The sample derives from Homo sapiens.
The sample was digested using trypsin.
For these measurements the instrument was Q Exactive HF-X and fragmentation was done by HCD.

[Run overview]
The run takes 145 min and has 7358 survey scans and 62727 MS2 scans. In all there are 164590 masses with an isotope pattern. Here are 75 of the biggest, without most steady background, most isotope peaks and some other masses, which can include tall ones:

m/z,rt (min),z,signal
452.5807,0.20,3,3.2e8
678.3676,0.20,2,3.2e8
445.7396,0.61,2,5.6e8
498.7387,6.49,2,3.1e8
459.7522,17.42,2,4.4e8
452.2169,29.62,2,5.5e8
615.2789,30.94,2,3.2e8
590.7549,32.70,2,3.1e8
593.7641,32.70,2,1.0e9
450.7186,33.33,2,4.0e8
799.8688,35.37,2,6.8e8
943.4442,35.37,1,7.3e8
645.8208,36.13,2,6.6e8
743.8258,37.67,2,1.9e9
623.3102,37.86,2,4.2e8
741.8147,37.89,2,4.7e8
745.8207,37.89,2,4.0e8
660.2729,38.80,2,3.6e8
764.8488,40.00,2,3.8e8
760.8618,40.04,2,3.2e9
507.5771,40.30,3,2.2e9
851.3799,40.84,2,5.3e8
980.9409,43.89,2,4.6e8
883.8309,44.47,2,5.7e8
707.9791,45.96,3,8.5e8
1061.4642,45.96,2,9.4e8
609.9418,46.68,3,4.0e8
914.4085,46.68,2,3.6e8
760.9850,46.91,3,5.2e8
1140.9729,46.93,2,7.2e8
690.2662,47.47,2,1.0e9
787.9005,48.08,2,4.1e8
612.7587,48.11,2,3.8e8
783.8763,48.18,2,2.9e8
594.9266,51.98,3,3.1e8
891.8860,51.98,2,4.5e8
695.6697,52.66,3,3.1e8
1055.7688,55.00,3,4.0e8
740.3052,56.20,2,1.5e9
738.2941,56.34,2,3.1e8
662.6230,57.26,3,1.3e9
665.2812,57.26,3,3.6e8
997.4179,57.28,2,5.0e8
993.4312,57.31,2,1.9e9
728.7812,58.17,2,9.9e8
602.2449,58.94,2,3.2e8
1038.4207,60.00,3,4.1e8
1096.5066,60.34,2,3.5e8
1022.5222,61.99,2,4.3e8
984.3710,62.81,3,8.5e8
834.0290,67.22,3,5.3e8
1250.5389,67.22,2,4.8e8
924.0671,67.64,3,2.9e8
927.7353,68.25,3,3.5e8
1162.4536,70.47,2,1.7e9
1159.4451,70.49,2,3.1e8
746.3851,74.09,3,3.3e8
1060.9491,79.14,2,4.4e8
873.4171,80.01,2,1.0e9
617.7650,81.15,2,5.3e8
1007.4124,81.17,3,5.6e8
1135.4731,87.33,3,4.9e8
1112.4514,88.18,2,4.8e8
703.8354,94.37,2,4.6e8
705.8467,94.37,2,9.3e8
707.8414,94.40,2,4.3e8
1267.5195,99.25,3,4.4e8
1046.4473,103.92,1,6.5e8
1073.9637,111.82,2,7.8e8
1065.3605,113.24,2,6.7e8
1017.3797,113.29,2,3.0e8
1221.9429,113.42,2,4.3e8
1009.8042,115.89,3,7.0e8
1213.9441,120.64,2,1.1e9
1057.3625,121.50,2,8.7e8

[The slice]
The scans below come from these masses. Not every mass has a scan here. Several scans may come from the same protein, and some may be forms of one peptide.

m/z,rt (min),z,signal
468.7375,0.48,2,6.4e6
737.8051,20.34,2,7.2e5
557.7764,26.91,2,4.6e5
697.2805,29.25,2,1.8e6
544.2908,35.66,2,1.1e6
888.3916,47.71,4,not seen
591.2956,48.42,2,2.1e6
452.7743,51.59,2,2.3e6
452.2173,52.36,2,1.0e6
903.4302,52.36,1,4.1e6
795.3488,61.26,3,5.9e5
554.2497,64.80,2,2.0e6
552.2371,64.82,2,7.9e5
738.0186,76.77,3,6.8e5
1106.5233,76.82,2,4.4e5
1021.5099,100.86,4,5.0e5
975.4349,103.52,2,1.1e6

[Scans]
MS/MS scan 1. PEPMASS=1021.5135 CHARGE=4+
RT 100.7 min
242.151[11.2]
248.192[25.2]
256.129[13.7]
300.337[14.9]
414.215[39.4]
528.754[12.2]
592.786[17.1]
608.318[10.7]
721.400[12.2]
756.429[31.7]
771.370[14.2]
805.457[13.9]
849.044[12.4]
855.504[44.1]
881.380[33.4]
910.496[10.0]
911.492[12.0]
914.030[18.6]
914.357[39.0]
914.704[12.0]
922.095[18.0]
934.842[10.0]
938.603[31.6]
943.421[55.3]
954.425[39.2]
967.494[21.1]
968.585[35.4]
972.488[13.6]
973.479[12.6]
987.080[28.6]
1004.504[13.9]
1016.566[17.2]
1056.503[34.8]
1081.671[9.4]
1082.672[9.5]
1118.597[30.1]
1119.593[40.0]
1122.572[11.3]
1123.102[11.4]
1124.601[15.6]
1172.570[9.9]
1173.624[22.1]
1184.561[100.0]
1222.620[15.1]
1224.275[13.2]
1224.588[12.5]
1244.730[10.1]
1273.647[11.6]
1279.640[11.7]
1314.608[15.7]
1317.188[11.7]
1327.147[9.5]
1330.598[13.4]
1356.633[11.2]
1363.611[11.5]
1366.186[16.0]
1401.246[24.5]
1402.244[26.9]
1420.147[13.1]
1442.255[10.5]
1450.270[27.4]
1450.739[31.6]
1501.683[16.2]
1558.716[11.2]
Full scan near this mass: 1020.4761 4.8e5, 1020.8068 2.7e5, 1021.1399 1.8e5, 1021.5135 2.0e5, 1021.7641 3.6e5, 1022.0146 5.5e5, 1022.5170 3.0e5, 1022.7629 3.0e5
Fragment ions: 248.192 y2 +PK[+4.0251]; 756.429 y7; 855.504 y8 +V; 968.585 y9 +L; 1081.671 y10 +L; 1244.730 y11 +Y; 1016.566 y18 2+; 1222.620 y22 2+; 1366.186 y25 2+ +SSL; 414.215 b3 +LYH; 943.421 b8; 1056.503 b9 +L; 528.754 b9 2+; 1184.561 b10 +Q; 592.786 b10 2+; 1420.147 b26 2+; 1501.683 b27 2+ +Y; 1123.102 y21-H3PO4 2+; 1173.624 y22-H3PO4 2+; 1317.188 y25-H3PO4 2+; 1401.246 y27-H3PO4 2+; 242.151 int(LQ); 256.129 int(PAS); 1082.672 y10 13C
Likeliest peptide: LYHPDSTELQPASSLTSGS[+79.9663]PER[+6.0201]AEAQYLLVSNGHLPK[+4.0251]
Reliability: 0.75
Competing matches: LYHPDSTELQPASSLTS[+79.9663]GSPER[+6.0201]AEAQYLLVSNGHLPK[+4.0251] [0.15]
Positional isomers that this scan does not fully resolve.

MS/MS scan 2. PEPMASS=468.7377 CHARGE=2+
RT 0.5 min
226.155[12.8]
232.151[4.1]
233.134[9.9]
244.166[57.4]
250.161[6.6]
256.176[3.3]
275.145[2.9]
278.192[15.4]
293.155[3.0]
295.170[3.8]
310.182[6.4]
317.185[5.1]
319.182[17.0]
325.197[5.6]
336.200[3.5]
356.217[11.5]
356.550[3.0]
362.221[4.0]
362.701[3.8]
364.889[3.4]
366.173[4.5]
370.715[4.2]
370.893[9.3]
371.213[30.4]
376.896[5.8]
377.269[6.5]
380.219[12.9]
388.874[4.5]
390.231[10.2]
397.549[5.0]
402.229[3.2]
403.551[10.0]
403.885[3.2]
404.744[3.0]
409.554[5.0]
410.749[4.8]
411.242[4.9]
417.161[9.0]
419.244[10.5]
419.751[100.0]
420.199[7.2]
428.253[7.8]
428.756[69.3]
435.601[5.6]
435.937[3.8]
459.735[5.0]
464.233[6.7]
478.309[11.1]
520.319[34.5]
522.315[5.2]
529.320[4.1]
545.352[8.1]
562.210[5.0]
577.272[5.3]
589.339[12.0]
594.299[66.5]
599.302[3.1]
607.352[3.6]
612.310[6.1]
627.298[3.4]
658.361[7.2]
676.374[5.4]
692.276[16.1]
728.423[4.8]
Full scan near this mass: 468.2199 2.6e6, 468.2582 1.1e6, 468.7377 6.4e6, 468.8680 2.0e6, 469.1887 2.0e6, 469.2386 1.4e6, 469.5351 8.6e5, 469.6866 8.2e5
Fragment ions: 310.182 y2 +ER[+6.0201]; 520.319 y4 +PI; 250.161 b2 +SR[+6.0201]; 417.161 b3 +S[+79.9663]; 627.298 b5 +PI; 293.155 y2-NH3; 589.339 y5-H3PO4; 295.170 y5-H3PO4 2+; 232.151 b2-H2O; 233.134 b2-NH3; 319.182 b3-H3PO4; 529.320 b5-H3PO4; 658.361 b6-H3PO4; 599.302 a5; 419.751 precursor-H3PO4 2+; 459.735 precursor-H2O 2+
Likeliest peptide: SR[+6.0201]S[+79.9663]PIER[+6.0201]
Reliability: 0.95

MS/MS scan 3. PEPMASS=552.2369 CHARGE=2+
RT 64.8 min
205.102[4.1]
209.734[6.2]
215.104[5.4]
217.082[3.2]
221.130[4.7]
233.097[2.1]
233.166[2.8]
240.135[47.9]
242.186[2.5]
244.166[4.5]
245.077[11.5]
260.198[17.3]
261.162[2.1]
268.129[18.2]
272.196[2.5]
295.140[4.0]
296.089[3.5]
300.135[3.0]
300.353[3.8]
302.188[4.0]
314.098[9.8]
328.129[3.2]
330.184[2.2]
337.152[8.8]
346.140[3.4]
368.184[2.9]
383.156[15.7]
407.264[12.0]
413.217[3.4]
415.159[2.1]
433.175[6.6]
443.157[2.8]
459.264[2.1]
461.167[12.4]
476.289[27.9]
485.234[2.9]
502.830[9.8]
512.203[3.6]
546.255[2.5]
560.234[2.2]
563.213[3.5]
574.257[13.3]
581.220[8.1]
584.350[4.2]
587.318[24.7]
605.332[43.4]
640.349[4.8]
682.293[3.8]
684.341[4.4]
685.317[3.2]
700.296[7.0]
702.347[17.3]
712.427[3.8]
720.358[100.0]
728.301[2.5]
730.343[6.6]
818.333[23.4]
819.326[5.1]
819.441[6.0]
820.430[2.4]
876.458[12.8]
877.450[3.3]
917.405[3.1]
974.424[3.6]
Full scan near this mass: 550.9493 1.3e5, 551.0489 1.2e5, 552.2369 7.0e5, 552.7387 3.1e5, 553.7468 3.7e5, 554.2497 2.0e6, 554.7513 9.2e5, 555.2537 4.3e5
Fragment ions: 260.198 y2 +IK; 407.264 y3 +F; 574.257 y4 +S[+79.9663]; 818.333 y6 +DE; 917.405 y7 +V; 974.424 y8 +G; 242.186 y2-H2O; 476.289 y4-H3PO4; 605.332 y5-H3PO4; 720.358 y6-H3PO4; 876.458 y8-H3PO4; 268.129 b3-H2O; 383.156 b4-H2O; 512.203 b5-H2O; 215.104 int(VD); 217.082 int(DE-CO); 233.166 int(FI-CO); 245.077 int(DE); 261.162 int(FI)
Likeliest peptide: EGVDES[+79.9663]FIK
Reliability: 0.99

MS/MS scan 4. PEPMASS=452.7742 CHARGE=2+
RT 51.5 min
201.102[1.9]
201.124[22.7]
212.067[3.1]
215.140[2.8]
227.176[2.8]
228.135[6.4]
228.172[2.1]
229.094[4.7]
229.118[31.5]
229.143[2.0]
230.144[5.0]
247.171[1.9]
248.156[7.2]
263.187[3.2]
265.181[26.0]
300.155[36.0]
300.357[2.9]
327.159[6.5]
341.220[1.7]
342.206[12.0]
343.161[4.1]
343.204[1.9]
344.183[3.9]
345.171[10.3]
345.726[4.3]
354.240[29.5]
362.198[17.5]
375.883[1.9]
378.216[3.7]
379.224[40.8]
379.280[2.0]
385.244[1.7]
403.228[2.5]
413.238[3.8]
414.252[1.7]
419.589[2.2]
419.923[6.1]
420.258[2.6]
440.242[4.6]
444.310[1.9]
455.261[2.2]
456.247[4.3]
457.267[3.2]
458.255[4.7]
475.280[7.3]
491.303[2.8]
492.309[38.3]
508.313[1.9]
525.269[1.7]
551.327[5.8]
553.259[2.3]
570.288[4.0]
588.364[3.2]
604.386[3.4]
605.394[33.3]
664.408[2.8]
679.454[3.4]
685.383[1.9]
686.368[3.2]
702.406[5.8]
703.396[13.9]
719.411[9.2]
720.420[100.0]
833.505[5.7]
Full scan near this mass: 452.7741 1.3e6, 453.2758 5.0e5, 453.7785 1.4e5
Fragment ions: 265.181 y2 +NK[+4.0251]; 379.224 y3 +N; 492.309 y4 +L; 605.394 y5 +L; 720.420 y6 +D; 833.505 y7 +L; 300.155 b3 +ALD; 413.238 b4 +L; 247.171 y2-H2O; 248.156 y2-NH3; 362.198 y3-NH3; 475.280 y4-NH3; 588.364 y5-NH3; 702.406 y6-H2O; 703.396 y6-NH3; 508.313 b5-H2O; 385.244 a4; 201.124 int(LD-CO); 227.176 int(LL); 228.135 int(LN); 229.094 int(NN); 229.118 int(LD); 341.220 int(LLN); 342.206 int(LDL); 455.261 int(LLNN); 456.247 int(DLLN)
Likeliest peptide: ALDLLNNK[+4.0251]
Reliability: 0.99

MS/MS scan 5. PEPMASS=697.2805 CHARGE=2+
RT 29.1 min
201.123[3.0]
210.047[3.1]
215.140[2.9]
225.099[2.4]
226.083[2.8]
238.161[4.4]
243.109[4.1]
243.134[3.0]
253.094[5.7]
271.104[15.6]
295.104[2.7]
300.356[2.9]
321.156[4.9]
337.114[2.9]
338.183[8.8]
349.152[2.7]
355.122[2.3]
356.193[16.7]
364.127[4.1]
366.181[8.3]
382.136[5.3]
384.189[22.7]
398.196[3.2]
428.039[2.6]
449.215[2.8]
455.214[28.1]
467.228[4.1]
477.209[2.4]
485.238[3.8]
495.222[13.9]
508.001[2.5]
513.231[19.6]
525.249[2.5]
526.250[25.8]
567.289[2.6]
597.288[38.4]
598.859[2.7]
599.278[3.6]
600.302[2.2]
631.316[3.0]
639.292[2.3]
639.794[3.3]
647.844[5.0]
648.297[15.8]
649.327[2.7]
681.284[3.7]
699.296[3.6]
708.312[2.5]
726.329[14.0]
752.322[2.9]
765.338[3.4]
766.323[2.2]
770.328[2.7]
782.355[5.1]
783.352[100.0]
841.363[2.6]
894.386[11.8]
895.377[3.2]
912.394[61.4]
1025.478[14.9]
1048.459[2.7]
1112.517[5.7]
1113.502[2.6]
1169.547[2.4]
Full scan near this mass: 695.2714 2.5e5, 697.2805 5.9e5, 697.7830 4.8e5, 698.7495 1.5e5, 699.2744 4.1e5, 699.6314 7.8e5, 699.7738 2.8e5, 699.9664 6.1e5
Fragment ions: 238.161 y2 +GR[+6.0201]; 398.196 y3 +C[+57.0215]; 455.214 y4 +G; 526.250 y5 +A; 597.288 y6 +A; 726.329 y7 +E; 783.352 y8 +G; 912.394 y9 +E; 1025.478 y10 +L; 1112.517 y11 +S; 765.338 y8-H2O; 766.323 y8-NH3; 894.386 y9-H2O; 895.377 y9-NH3; 271.104 b4-H3PO4; 384.189 b5-H3PO4; 513.231 b6-H3PO4; 699.296 b8-H3PO4; 770.328 b9-H3PO4; 841.363 b10-H3PO4; 648.297 precursor-H3PO4 2+; 201.123 int(SL); 215.140 int(LE-CO); 243.134 int(LE)
Likeliest peptide: GS[+79.9663]GSLEGEAAGC[+57.0215]GR[+6.0201]
Reliability: 0.95

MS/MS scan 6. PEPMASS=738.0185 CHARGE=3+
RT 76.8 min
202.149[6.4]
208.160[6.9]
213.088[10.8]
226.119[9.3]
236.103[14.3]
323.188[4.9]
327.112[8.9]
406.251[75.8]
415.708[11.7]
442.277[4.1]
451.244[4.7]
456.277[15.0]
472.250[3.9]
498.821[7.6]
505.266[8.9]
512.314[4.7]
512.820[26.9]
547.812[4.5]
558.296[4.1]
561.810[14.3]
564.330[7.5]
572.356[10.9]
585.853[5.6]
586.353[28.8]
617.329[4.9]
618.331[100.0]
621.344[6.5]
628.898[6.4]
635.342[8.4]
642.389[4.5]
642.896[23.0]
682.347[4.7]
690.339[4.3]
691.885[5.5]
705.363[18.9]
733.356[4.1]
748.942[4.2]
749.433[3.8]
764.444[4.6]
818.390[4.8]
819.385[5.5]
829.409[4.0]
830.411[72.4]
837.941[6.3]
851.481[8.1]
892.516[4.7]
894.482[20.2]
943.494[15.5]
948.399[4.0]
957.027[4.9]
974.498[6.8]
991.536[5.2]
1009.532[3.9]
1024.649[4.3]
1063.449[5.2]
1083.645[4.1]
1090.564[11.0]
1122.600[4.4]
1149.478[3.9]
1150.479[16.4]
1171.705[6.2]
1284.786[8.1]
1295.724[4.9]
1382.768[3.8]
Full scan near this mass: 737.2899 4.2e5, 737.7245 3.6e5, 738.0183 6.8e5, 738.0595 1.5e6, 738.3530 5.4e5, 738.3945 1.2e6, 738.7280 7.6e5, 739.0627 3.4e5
Fragment ions: 208.160 y2 +GK[+4.0251]; 323.188 y3 +D; 451.244 y4 +Q; 564.330 y5 +L; 764.444 y7 +SI; 851.481 y8 +S; 837.941 y15 2+; 894.482 y16 2+ +L; 974.498 y17 2+ +C[+57.0215]; 682.347 y18 3+ +P; 327.112 b3-H3PO4; 705.363 precursor-H3PO4 3+
Likeliest peptide: S[+79.9663]PC[+57.0215]LDR[+6.0201]PSFSQSSILQDGK[+4.0251]
Reliability: 0.90

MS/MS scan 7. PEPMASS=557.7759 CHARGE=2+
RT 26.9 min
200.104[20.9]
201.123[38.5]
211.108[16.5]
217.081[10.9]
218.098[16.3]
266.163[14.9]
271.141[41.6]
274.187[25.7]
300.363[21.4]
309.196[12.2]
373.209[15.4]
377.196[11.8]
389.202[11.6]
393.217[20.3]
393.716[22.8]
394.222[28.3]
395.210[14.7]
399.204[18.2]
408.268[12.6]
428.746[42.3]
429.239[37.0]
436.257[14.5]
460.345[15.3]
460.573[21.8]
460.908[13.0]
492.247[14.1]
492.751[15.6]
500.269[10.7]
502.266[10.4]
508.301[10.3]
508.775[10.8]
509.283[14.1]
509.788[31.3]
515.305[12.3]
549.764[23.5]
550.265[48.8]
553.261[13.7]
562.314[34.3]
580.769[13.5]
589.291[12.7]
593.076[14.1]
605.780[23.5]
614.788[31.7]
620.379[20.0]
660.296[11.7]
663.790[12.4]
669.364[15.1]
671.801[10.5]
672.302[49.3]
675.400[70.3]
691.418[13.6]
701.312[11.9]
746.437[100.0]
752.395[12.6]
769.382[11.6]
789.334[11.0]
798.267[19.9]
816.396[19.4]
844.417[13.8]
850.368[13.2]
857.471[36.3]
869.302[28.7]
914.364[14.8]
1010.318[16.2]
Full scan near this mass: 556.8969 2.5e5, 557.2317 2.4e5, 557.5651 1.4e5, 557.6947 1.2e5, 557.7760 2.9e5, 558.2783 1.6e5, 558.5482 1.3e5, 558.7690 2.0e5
Fragment ions: 266.163 y2 +DK[+4.0251]; 394.222 y3 +Q; 660.296 y5 +S[+79.9663]V; 844.417 y7 +AL; 271.141 b3 +AAQ; 377.196 y3-NH3; 562.314 y5-H3PO4; 675.400 y6-H3PO4; 746.437 y7-H3PO4
Likeliest peptide: AAQALS[+79.9663]VQDK[+4.0251]
Reliability: 0.99

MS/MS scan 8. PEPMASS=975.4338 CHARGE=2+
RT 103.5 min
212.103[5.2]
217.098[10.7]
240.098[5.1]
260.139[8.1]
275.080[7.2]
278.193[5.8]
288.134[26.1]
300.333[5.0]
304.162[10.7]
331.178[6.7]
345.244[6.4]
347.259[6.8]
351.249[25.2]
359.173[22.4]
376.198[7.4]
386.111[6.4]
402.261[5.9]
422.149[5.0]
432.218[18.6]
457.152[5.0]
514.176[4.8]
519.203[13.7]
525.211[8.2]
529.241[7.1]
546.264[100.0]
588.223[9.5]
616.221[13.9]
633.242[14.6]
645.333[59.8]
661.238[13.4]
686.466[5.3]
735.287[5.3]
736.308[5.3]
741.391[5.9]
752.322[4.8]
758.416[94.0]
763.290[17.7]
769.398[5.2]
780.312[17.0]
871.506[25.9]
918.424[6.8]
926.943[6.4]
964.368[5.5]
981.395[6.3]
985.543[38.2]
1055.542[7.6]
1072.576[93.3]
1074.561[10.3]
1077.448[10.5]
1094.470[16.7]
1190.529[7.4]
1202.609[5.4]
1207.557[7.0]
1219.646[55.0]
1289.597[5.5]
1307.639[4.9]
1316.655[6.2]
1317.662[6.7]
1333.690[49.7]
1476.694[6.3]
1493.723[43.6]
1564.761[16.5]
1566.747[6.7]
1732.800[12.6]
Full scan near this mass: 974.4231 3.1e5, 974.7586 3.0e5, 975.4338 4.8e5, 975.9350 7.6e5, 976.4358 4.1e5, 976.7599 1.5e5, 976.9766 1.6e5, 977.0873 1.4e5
Fragment ions: 304.162 y2 +ER; 432.218 y3 +Q; 546.264 y4 +N; 645.333 y5 +V; 758.416 y6 +L; 871.506 y7 +I; 985.543 y8 +N; 1072.576 y9 +S; 1219.646 y10 +F; 1333.690 y11 +N; 1493.723 y12 +C[+57.0215]; 1564.761 y13 +A; 386.111 b3 +FS[+79.9663]A; 457.152 b4 +A; 529.241 y4-NH3; 741.391 y6-NH3; 1055.542 y9-NH3; 1202.609 y10-NH3; 1316.655 y11-NH3; 1476.694 y12-NH3; 217.098 b2-H3PO4; 288.134 b3-H3PO4; 359.173 b4-H3PO4; 519.203 b5-H3PO4; 633.242 b6-H3PO4; 780.312 b7-H3PO4; 981.395 b9-H3PO4; 1094.470 b10-H3PO4; 1207.557 b11-H3PO4; 275.080 int(C[+57.0215]N); 422.149 int(C[+57.0215]NF); 1317.662 y11-NH3 13C
Likeliest peptide: FS[+79.9663]AAC[+57.0215]NFSNILVNQER
Reliability: 0.99

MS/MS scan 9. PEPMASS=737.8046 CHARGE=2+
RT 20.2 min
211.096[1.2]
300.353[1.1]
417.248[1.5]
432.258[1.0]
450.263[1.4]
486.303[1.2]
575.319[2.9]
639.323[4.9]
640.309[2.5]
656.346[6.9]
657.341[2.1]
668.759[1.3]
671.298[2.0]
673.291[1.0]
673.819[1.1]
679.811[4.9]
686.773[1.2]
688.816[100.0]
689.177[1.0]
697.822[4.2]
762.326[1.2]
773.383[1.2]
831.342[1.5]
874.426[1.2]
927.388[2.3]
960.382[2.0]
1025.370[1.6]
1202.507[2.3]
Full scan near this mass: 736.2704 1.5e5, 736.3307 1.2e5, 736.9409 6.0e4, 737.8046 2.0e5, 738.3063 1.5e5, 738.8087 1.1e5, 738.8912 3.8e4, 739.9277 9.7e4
Fragment ions: 417.248 y3 +LER; 762.326 b7; 773.383 y7-H3PO4; 874.426 y8-H3PO4; 831.342 b8-H3PO4; 960.382 b9-H3PO4; 1202.507 b11-H3PO4; 688.816 precursor-H3PO4 2+
Likeliest peptide: GRC[+57.0215]ETSAS[+79.9663]ELER
Reliability: 0.85
Competing matches: GRC[+57.0215]ETS[+79.9663]ASELER [0.10]
Positional isomers that this scan does not fully resolve.

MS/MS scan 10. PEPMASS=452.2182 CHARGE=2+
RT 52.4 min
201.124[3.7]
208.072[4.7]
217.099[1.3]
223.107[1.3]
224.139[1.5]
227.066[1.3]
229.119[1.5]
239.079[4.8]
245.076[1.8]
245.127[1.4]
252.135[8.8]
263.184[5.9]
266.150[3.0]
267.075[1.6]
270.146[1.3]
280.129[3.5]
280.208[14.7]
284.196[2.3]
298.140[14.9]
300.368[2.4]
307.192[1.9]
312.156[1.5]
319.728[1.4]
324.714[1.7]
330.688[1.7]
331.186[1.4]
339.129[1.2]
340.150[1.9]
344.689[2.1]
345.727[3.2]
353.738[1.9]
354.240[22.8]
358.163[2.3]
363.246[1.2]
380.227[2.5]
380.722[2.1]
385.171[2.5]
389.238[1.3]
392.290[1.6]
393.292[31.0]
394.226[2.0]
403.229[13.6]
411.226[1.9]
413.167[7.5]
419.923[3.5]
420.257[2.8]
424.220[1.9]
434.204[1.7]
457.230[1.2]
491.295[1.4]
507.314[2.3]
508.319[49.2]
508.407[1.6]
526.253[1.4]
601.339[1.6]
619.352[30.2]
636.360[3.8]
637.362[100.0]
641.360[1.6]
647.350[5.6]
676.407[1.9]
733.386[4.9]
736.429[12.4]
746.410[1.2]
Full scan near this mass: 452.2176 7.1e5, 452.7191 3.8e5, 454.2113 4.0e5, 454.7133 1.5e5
Fragment ions: 280.208 y2 +VR[+6.0201]; 393.292 y3 +L; 508.319 y4 +D; 637.362 y5 +E; 736.429 y6 +V; 267.075 b2 +S[+79.9663]V; 263.184 y2-NH3; 491.295 y4-NH3; 619.352 y5-H2O; 298.140 b3-H3PO4; 413.167 b4-H3PO4; 526.253 b5-H3PO4; 239.079 a2; 403.229 precursor-H3PO4 2+; 201.124 int(VE-CO); 227.066 int(ED-H2O); 229.119 int(VE); 245.076 int(ED); 340.150 int(EDL-H2O); 358.163 int(EDL); 457.230 int(VEDL)
Likeliest peptide: S[+79.9663]VEDLVR[+6.0201]
Reliability: 0.99

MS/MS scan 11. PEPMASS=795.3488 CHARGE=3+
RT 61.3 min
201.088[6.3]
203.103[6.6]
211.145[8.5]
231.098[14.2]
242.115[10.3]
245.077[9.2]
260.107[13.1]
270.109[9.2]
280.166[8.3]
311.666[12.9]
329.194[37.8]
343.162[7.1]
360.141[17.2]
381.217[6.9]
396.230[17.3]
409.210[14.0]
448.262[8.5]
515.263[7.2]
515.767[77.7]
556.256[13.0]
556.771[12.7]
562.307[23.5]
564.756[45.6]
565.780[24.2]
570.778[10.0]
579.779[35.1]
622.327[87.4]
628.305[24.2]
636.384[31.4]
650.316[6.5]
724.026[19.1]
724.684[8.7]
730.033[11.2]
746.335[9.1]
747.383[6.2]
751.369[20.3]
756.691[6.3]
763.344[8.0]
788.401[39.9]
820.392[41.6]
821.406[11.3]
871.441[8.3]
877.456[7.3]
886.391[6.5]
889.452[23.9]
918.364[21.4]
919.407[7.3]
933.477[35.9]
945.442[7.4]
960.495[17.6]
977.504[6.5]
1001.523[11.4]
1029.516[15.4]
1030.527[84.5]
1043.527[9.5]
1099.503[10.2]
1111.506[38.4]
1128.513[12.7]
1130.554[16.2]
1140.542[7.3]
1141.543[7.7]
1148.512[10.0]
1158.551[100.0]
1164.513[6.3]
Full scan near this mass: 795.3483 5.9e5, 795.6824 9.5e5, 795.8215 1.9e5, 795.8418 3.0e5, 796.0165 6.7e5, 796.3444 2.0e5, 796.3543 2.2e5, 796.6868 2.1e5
Fragment ions: 396.230 y3 +SQR[+6.0201]; 622.327 y5 +PE; 311.666 y5 2+; 751.369 y6 +E; 918.364 y7 +S[+79.9663]; 1128.513 y9 +PL; 564.756 y9 2+; 448.262 b4; 562.307 b5 +N; 788.401 b7 +PE; 889.452 b8 +T; 960.495 b9 +A; 820.392 y7-H3PO4; 933.477 y8-H3PO4; 1030.527 y9-H3PO4; 515.767 y9-H3PO4 2+; 871.441 b8-H2O; 1029.516 b10-H3PO4; 515.263 b10-H3PO4 2+; 1158.551 b11-H3PO4; 579.779 b11-H3PO4 2+; 628.305 b12-H3PO4 2+; 203.103 int(ET-CO); 211.145 int(PL); 231.098 int(ET)
Likeliest peptide: DGLR[+6.0201]NPETAS[+79.9663]EPLS[+79.9663]EPESQR[+6.0201]
Reliability: 0.98

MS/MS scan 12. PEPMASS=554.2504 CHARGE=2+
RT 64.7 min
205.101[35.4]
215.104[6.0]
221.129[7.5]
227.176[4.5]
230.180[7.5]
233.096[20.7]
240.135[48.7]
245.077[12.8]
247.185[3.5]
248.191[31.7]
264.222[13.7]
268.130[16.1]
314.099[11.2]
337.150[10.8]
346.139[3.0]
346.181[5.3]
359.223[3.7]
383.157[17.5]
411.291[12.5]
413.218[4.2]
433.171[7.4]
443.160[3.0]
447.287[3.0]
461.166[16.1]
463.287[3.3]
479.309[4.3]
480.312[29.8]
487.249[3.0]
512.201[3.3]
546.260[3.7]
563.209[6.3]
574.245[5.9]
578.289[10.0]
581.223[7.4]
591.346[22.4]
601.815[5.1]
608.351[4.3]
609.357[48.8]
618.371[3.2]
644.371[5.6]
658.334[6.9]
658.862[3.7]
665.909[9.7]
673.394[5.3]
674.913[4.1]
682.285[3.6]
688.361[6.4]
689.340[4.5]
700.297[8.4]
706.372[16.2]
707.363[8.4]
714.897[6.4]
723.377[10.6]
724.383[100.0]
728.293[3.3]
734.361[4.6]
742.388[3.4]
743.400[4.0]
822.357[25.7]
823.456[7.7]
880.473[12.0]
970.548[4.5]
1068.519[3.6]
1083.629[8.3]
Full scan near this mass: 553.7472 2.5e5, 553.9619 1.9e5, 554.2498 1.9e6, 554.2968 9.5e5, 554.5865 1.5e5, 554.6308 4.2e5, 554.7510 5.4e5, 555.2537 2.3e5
Compared with scan 3, this peptide measures about 4.03 Da heavier. Shifted by that mass: scan 3's y2 to 264.222, y3 to 411.291, y4 to 578.289, y6 to 822.357.
Fragment ions: 264.222 y2 +IK[+4.0251]; 411.291 y3 +F; 578.289 y4 +S[+79.9663]; 822.357 y6 +DE; 480.312 y4-H3PO4; 609.357 y5-H3PO4; 724.383 y6-H3PO4; 823.456 y7-H3PO4; 880.473 y8-H3PO4; 268.130 b3-H2O; 383.157 b4-H2O; 512.201 b5-H2O
Likeliest peptide: EGVDES[+79.9663]FIK[+4.0251]
Reliability: 0.99

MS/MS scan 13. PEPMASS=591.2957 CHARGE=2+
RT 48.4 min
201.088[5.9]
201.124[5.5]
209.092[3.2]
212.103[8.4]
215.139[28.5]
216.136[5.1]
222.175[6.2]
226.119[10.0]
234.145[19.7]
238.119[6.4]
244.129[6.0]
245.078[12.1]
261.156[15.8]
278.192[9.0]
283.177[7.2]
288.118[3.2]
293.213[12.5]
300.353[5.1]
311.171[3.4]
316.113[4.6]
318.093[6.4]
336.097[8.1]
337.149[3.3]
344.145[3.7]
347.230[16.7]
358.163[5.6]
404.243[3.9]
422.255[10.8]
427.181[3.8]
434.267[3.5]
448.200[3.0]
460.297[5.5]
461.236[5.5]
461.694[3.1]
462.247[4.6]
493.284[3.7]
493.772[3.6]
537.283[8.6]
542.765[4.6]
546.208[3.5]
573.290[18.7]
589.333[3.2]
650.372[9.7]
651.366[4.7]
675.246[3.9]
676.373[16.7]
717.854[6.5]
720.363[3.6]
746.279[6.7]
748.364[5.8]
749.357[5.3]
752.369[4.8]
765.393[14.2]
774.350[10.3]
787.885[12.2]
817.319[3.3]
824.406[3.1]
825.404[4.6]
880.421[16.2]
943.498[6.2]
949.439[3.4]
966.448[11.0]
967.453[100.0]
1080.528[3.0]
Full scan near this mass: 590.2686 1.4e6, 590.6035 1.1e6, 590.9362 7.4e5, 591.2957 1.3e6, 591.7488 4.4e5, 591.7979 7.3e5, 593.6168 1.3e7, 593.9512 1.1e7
Fragment ions: 222.175 y2 +AK[+4.0251]; 293.213 y3 +A; 422.255 y4 +E; 537.283 y5 +D; 650.372 y6 +L; 765.393 y7 +D; 880.421 y8 +D; 967.453 y9 +S; 1080.528 y10 +L; 215.139 b2 +TL; 404.243 y4-H2O; 748.364 y7-NH3; 949.439 y9-H2O; 316.113 int(DEA); 318.093 int(SDD); 344.145 int(DDL); 358.163 int(LDE)
Likeliest peptide: TLSDDLDEAAK[+4.0251]
Reliability: 0.99

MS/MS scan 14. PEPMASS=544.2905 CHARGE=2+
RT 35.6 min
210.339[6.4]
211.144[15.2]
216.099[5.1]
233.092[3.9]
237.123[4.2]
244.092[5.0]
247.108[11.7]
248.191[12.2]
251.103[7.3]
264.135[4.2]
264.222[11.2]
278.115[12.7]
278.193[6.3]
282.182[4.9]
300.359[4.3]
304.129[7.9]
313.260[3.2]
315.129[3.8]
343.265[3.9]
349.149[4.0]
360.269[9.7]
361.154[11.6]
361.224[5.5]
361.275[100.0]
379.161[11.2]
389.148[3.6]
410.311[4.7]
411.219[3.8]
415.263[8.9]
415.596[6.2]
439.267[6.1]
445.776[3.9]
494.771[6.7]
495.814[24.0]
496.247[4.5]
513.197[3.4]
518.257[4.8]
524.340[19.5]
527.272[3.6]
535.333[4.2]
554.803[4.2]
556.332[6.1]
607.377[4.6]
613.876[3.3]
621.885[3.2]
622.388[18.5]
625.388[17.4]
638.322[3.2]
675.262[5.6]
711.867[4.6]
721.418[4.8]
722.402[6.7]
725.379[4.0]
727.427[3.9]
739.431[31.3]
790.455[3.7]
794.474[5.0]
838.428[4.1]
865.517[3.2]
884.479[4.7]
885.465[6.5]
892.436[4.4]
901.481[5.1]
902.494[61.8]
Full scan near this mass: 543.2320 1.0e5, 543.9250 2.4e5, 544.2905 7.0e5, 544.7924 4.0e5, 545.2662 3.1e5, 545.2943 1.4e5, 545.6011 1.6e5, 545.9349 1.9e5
Fragment ions: 264.222 y2 +IK[+4.0251]; 361.275 y3 +P; 524.340 y4 +Y; 625.388 y5 +T; 739.431 y6 +N; 902.494 y7 +Y; 349.149 b3 +GQY; 343.265 y3-H2O; 607.377 y5-H2O; 721.418 y6-H2O; 722.402 y6-NH3; 884.479 y7-H2O; 885.465 y7-NH3; 211.144 int(PI); 216.099 int(NT); 278.115 int(YN); 361.154 int(YNT-H2O); 379.161 int(YNT)
Likeliest peptide: GQYNTYPIK[+4.0251]
Reliability: 0.99

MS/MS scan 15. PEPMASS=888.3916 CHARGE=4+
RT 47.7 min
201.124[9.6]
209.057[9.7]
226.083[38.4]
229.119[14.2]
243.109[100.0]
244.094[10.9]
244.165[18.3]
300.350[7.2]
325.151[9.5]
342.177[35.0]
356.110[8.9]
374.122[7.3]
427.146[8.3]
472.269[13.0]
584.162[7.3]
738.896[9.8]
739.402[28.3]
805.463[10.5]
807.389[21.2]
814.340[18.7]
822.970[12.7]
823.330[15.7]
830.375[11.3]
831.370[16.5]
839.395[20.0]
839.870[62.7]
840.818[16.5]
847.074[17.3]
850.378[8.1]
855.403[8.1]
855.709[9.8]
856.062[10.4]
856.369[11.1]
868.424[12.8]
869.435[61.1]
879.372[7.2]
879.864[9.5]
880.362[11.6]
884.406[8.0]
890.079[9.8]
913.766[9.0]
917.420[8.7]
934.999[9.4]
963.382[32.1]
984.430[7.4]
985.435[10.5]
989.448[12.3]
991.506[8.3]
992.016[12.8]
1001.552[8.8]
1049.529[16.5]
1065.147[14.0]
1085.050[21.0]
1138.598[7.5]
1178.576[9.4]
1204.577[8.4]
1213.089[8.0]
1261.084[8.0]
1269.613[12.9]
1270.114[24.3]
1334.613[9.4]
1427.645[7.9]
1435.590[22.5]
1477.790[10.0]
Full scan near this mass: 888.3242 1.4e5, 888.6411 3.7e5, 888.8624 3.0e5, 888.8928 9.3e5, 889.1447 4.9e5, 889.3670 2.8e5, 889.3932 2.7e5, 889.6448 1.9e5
Fragment ions: -
Likeliest peptide: no reliable match

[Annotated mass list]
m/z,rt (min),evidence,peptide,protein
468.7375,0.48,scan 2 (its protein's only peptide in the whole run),SR[+6.0201]S[+79.9663]PIER[+6.0201],VGLL4 (rests on one peptide)
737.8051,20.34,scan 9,GRC[+57.0215]ETSAS[+79.9663]ELER (site uncertain),SLC19A1
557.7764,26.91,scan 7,AAQALS[+79.9663]VQDK[+4.0251],SLC19A1
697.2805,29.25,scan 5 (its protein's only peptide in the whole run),GS[+79.9663]GSLEGEAAGC[+57.0215]GR[+6.0201],ARHGAP30 (rests on one peptide)
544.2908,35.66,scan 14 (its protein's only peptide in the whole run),GQYNTYPIK[+4.0251],SEC61A1 (rests on one peptide)
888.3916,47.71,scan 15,unknown,-
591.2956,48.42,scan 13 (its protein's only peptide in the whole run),TLSDDLDEAAK[+4.0251],NAT10 (rests on one peptide)
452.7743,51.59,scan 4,ALDLLNNK[+4.0251],HEATR1
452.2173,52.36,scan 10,S[+79.9663]VEDLVR[+6.0201],EEPD1
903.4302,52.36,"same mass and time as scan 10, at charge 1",S[+79.9663]VEDLVR[+6.0201],EEPD1
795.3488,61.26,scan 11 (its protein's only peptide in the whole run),DGLR[+6.0201]NPETAS[+79.9663]EPLS[+79.9663]EPESQR[+6.0201],MIGA2 (rests on one peptide)
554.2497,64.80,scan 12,EGVDES[+79.9663]FIK[+4.0251],HEATR1
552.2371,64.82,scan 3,EGVDES[+79.9663]FIK,HEATR1
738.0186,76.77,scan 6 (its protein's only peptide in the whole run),S[+79.9663]PC[+57.0215]LDR[+6.0201]PSFSQSSILQDGK[+4.0251],ZC3H12B (rests on one peptide)
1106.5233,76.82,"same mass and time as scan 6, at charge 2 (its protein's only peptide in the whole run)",S[+79.9663]PC[+57.0215]LDR[+6.0201]PSFSQSSILQDGK[+4.0251],ZC3H12B (rests on one peptide)
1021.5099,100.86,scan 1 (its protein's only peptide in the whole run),LYHPDSTELQPASSLTSGS[+79.9663]PER[+6.0201]AEAQYLLVSNGHLPK[+4.0251] (site uncertain),LRIG1 (rests on one peptide)
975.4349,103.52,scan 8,FS[+79.9663]AAC[+57.0215]NFSNILVNQER,EEPD1

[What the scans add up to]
- Scans 3, 4 and 12: 2 peptides of HEAT repeat-containing protein 1 (HEATR1, Q9H583). These scans cover residues 511-519 and 1619-1626 of its 2144 residues.
- Scans 7 and 9: 2 peptides of Reduced folate transporter (SLC19A1, P41440). These scans cover residues 218-229 and 480-489 of its 591 residues.
- Scans 8 and 10: 2 peptides of Endonuclease/exonuclease/phosphatase family domain-containing protein 1 (EEPD1, Q7L9B9). These scans cover residues 24-39 and 173-179 of its 569 residues.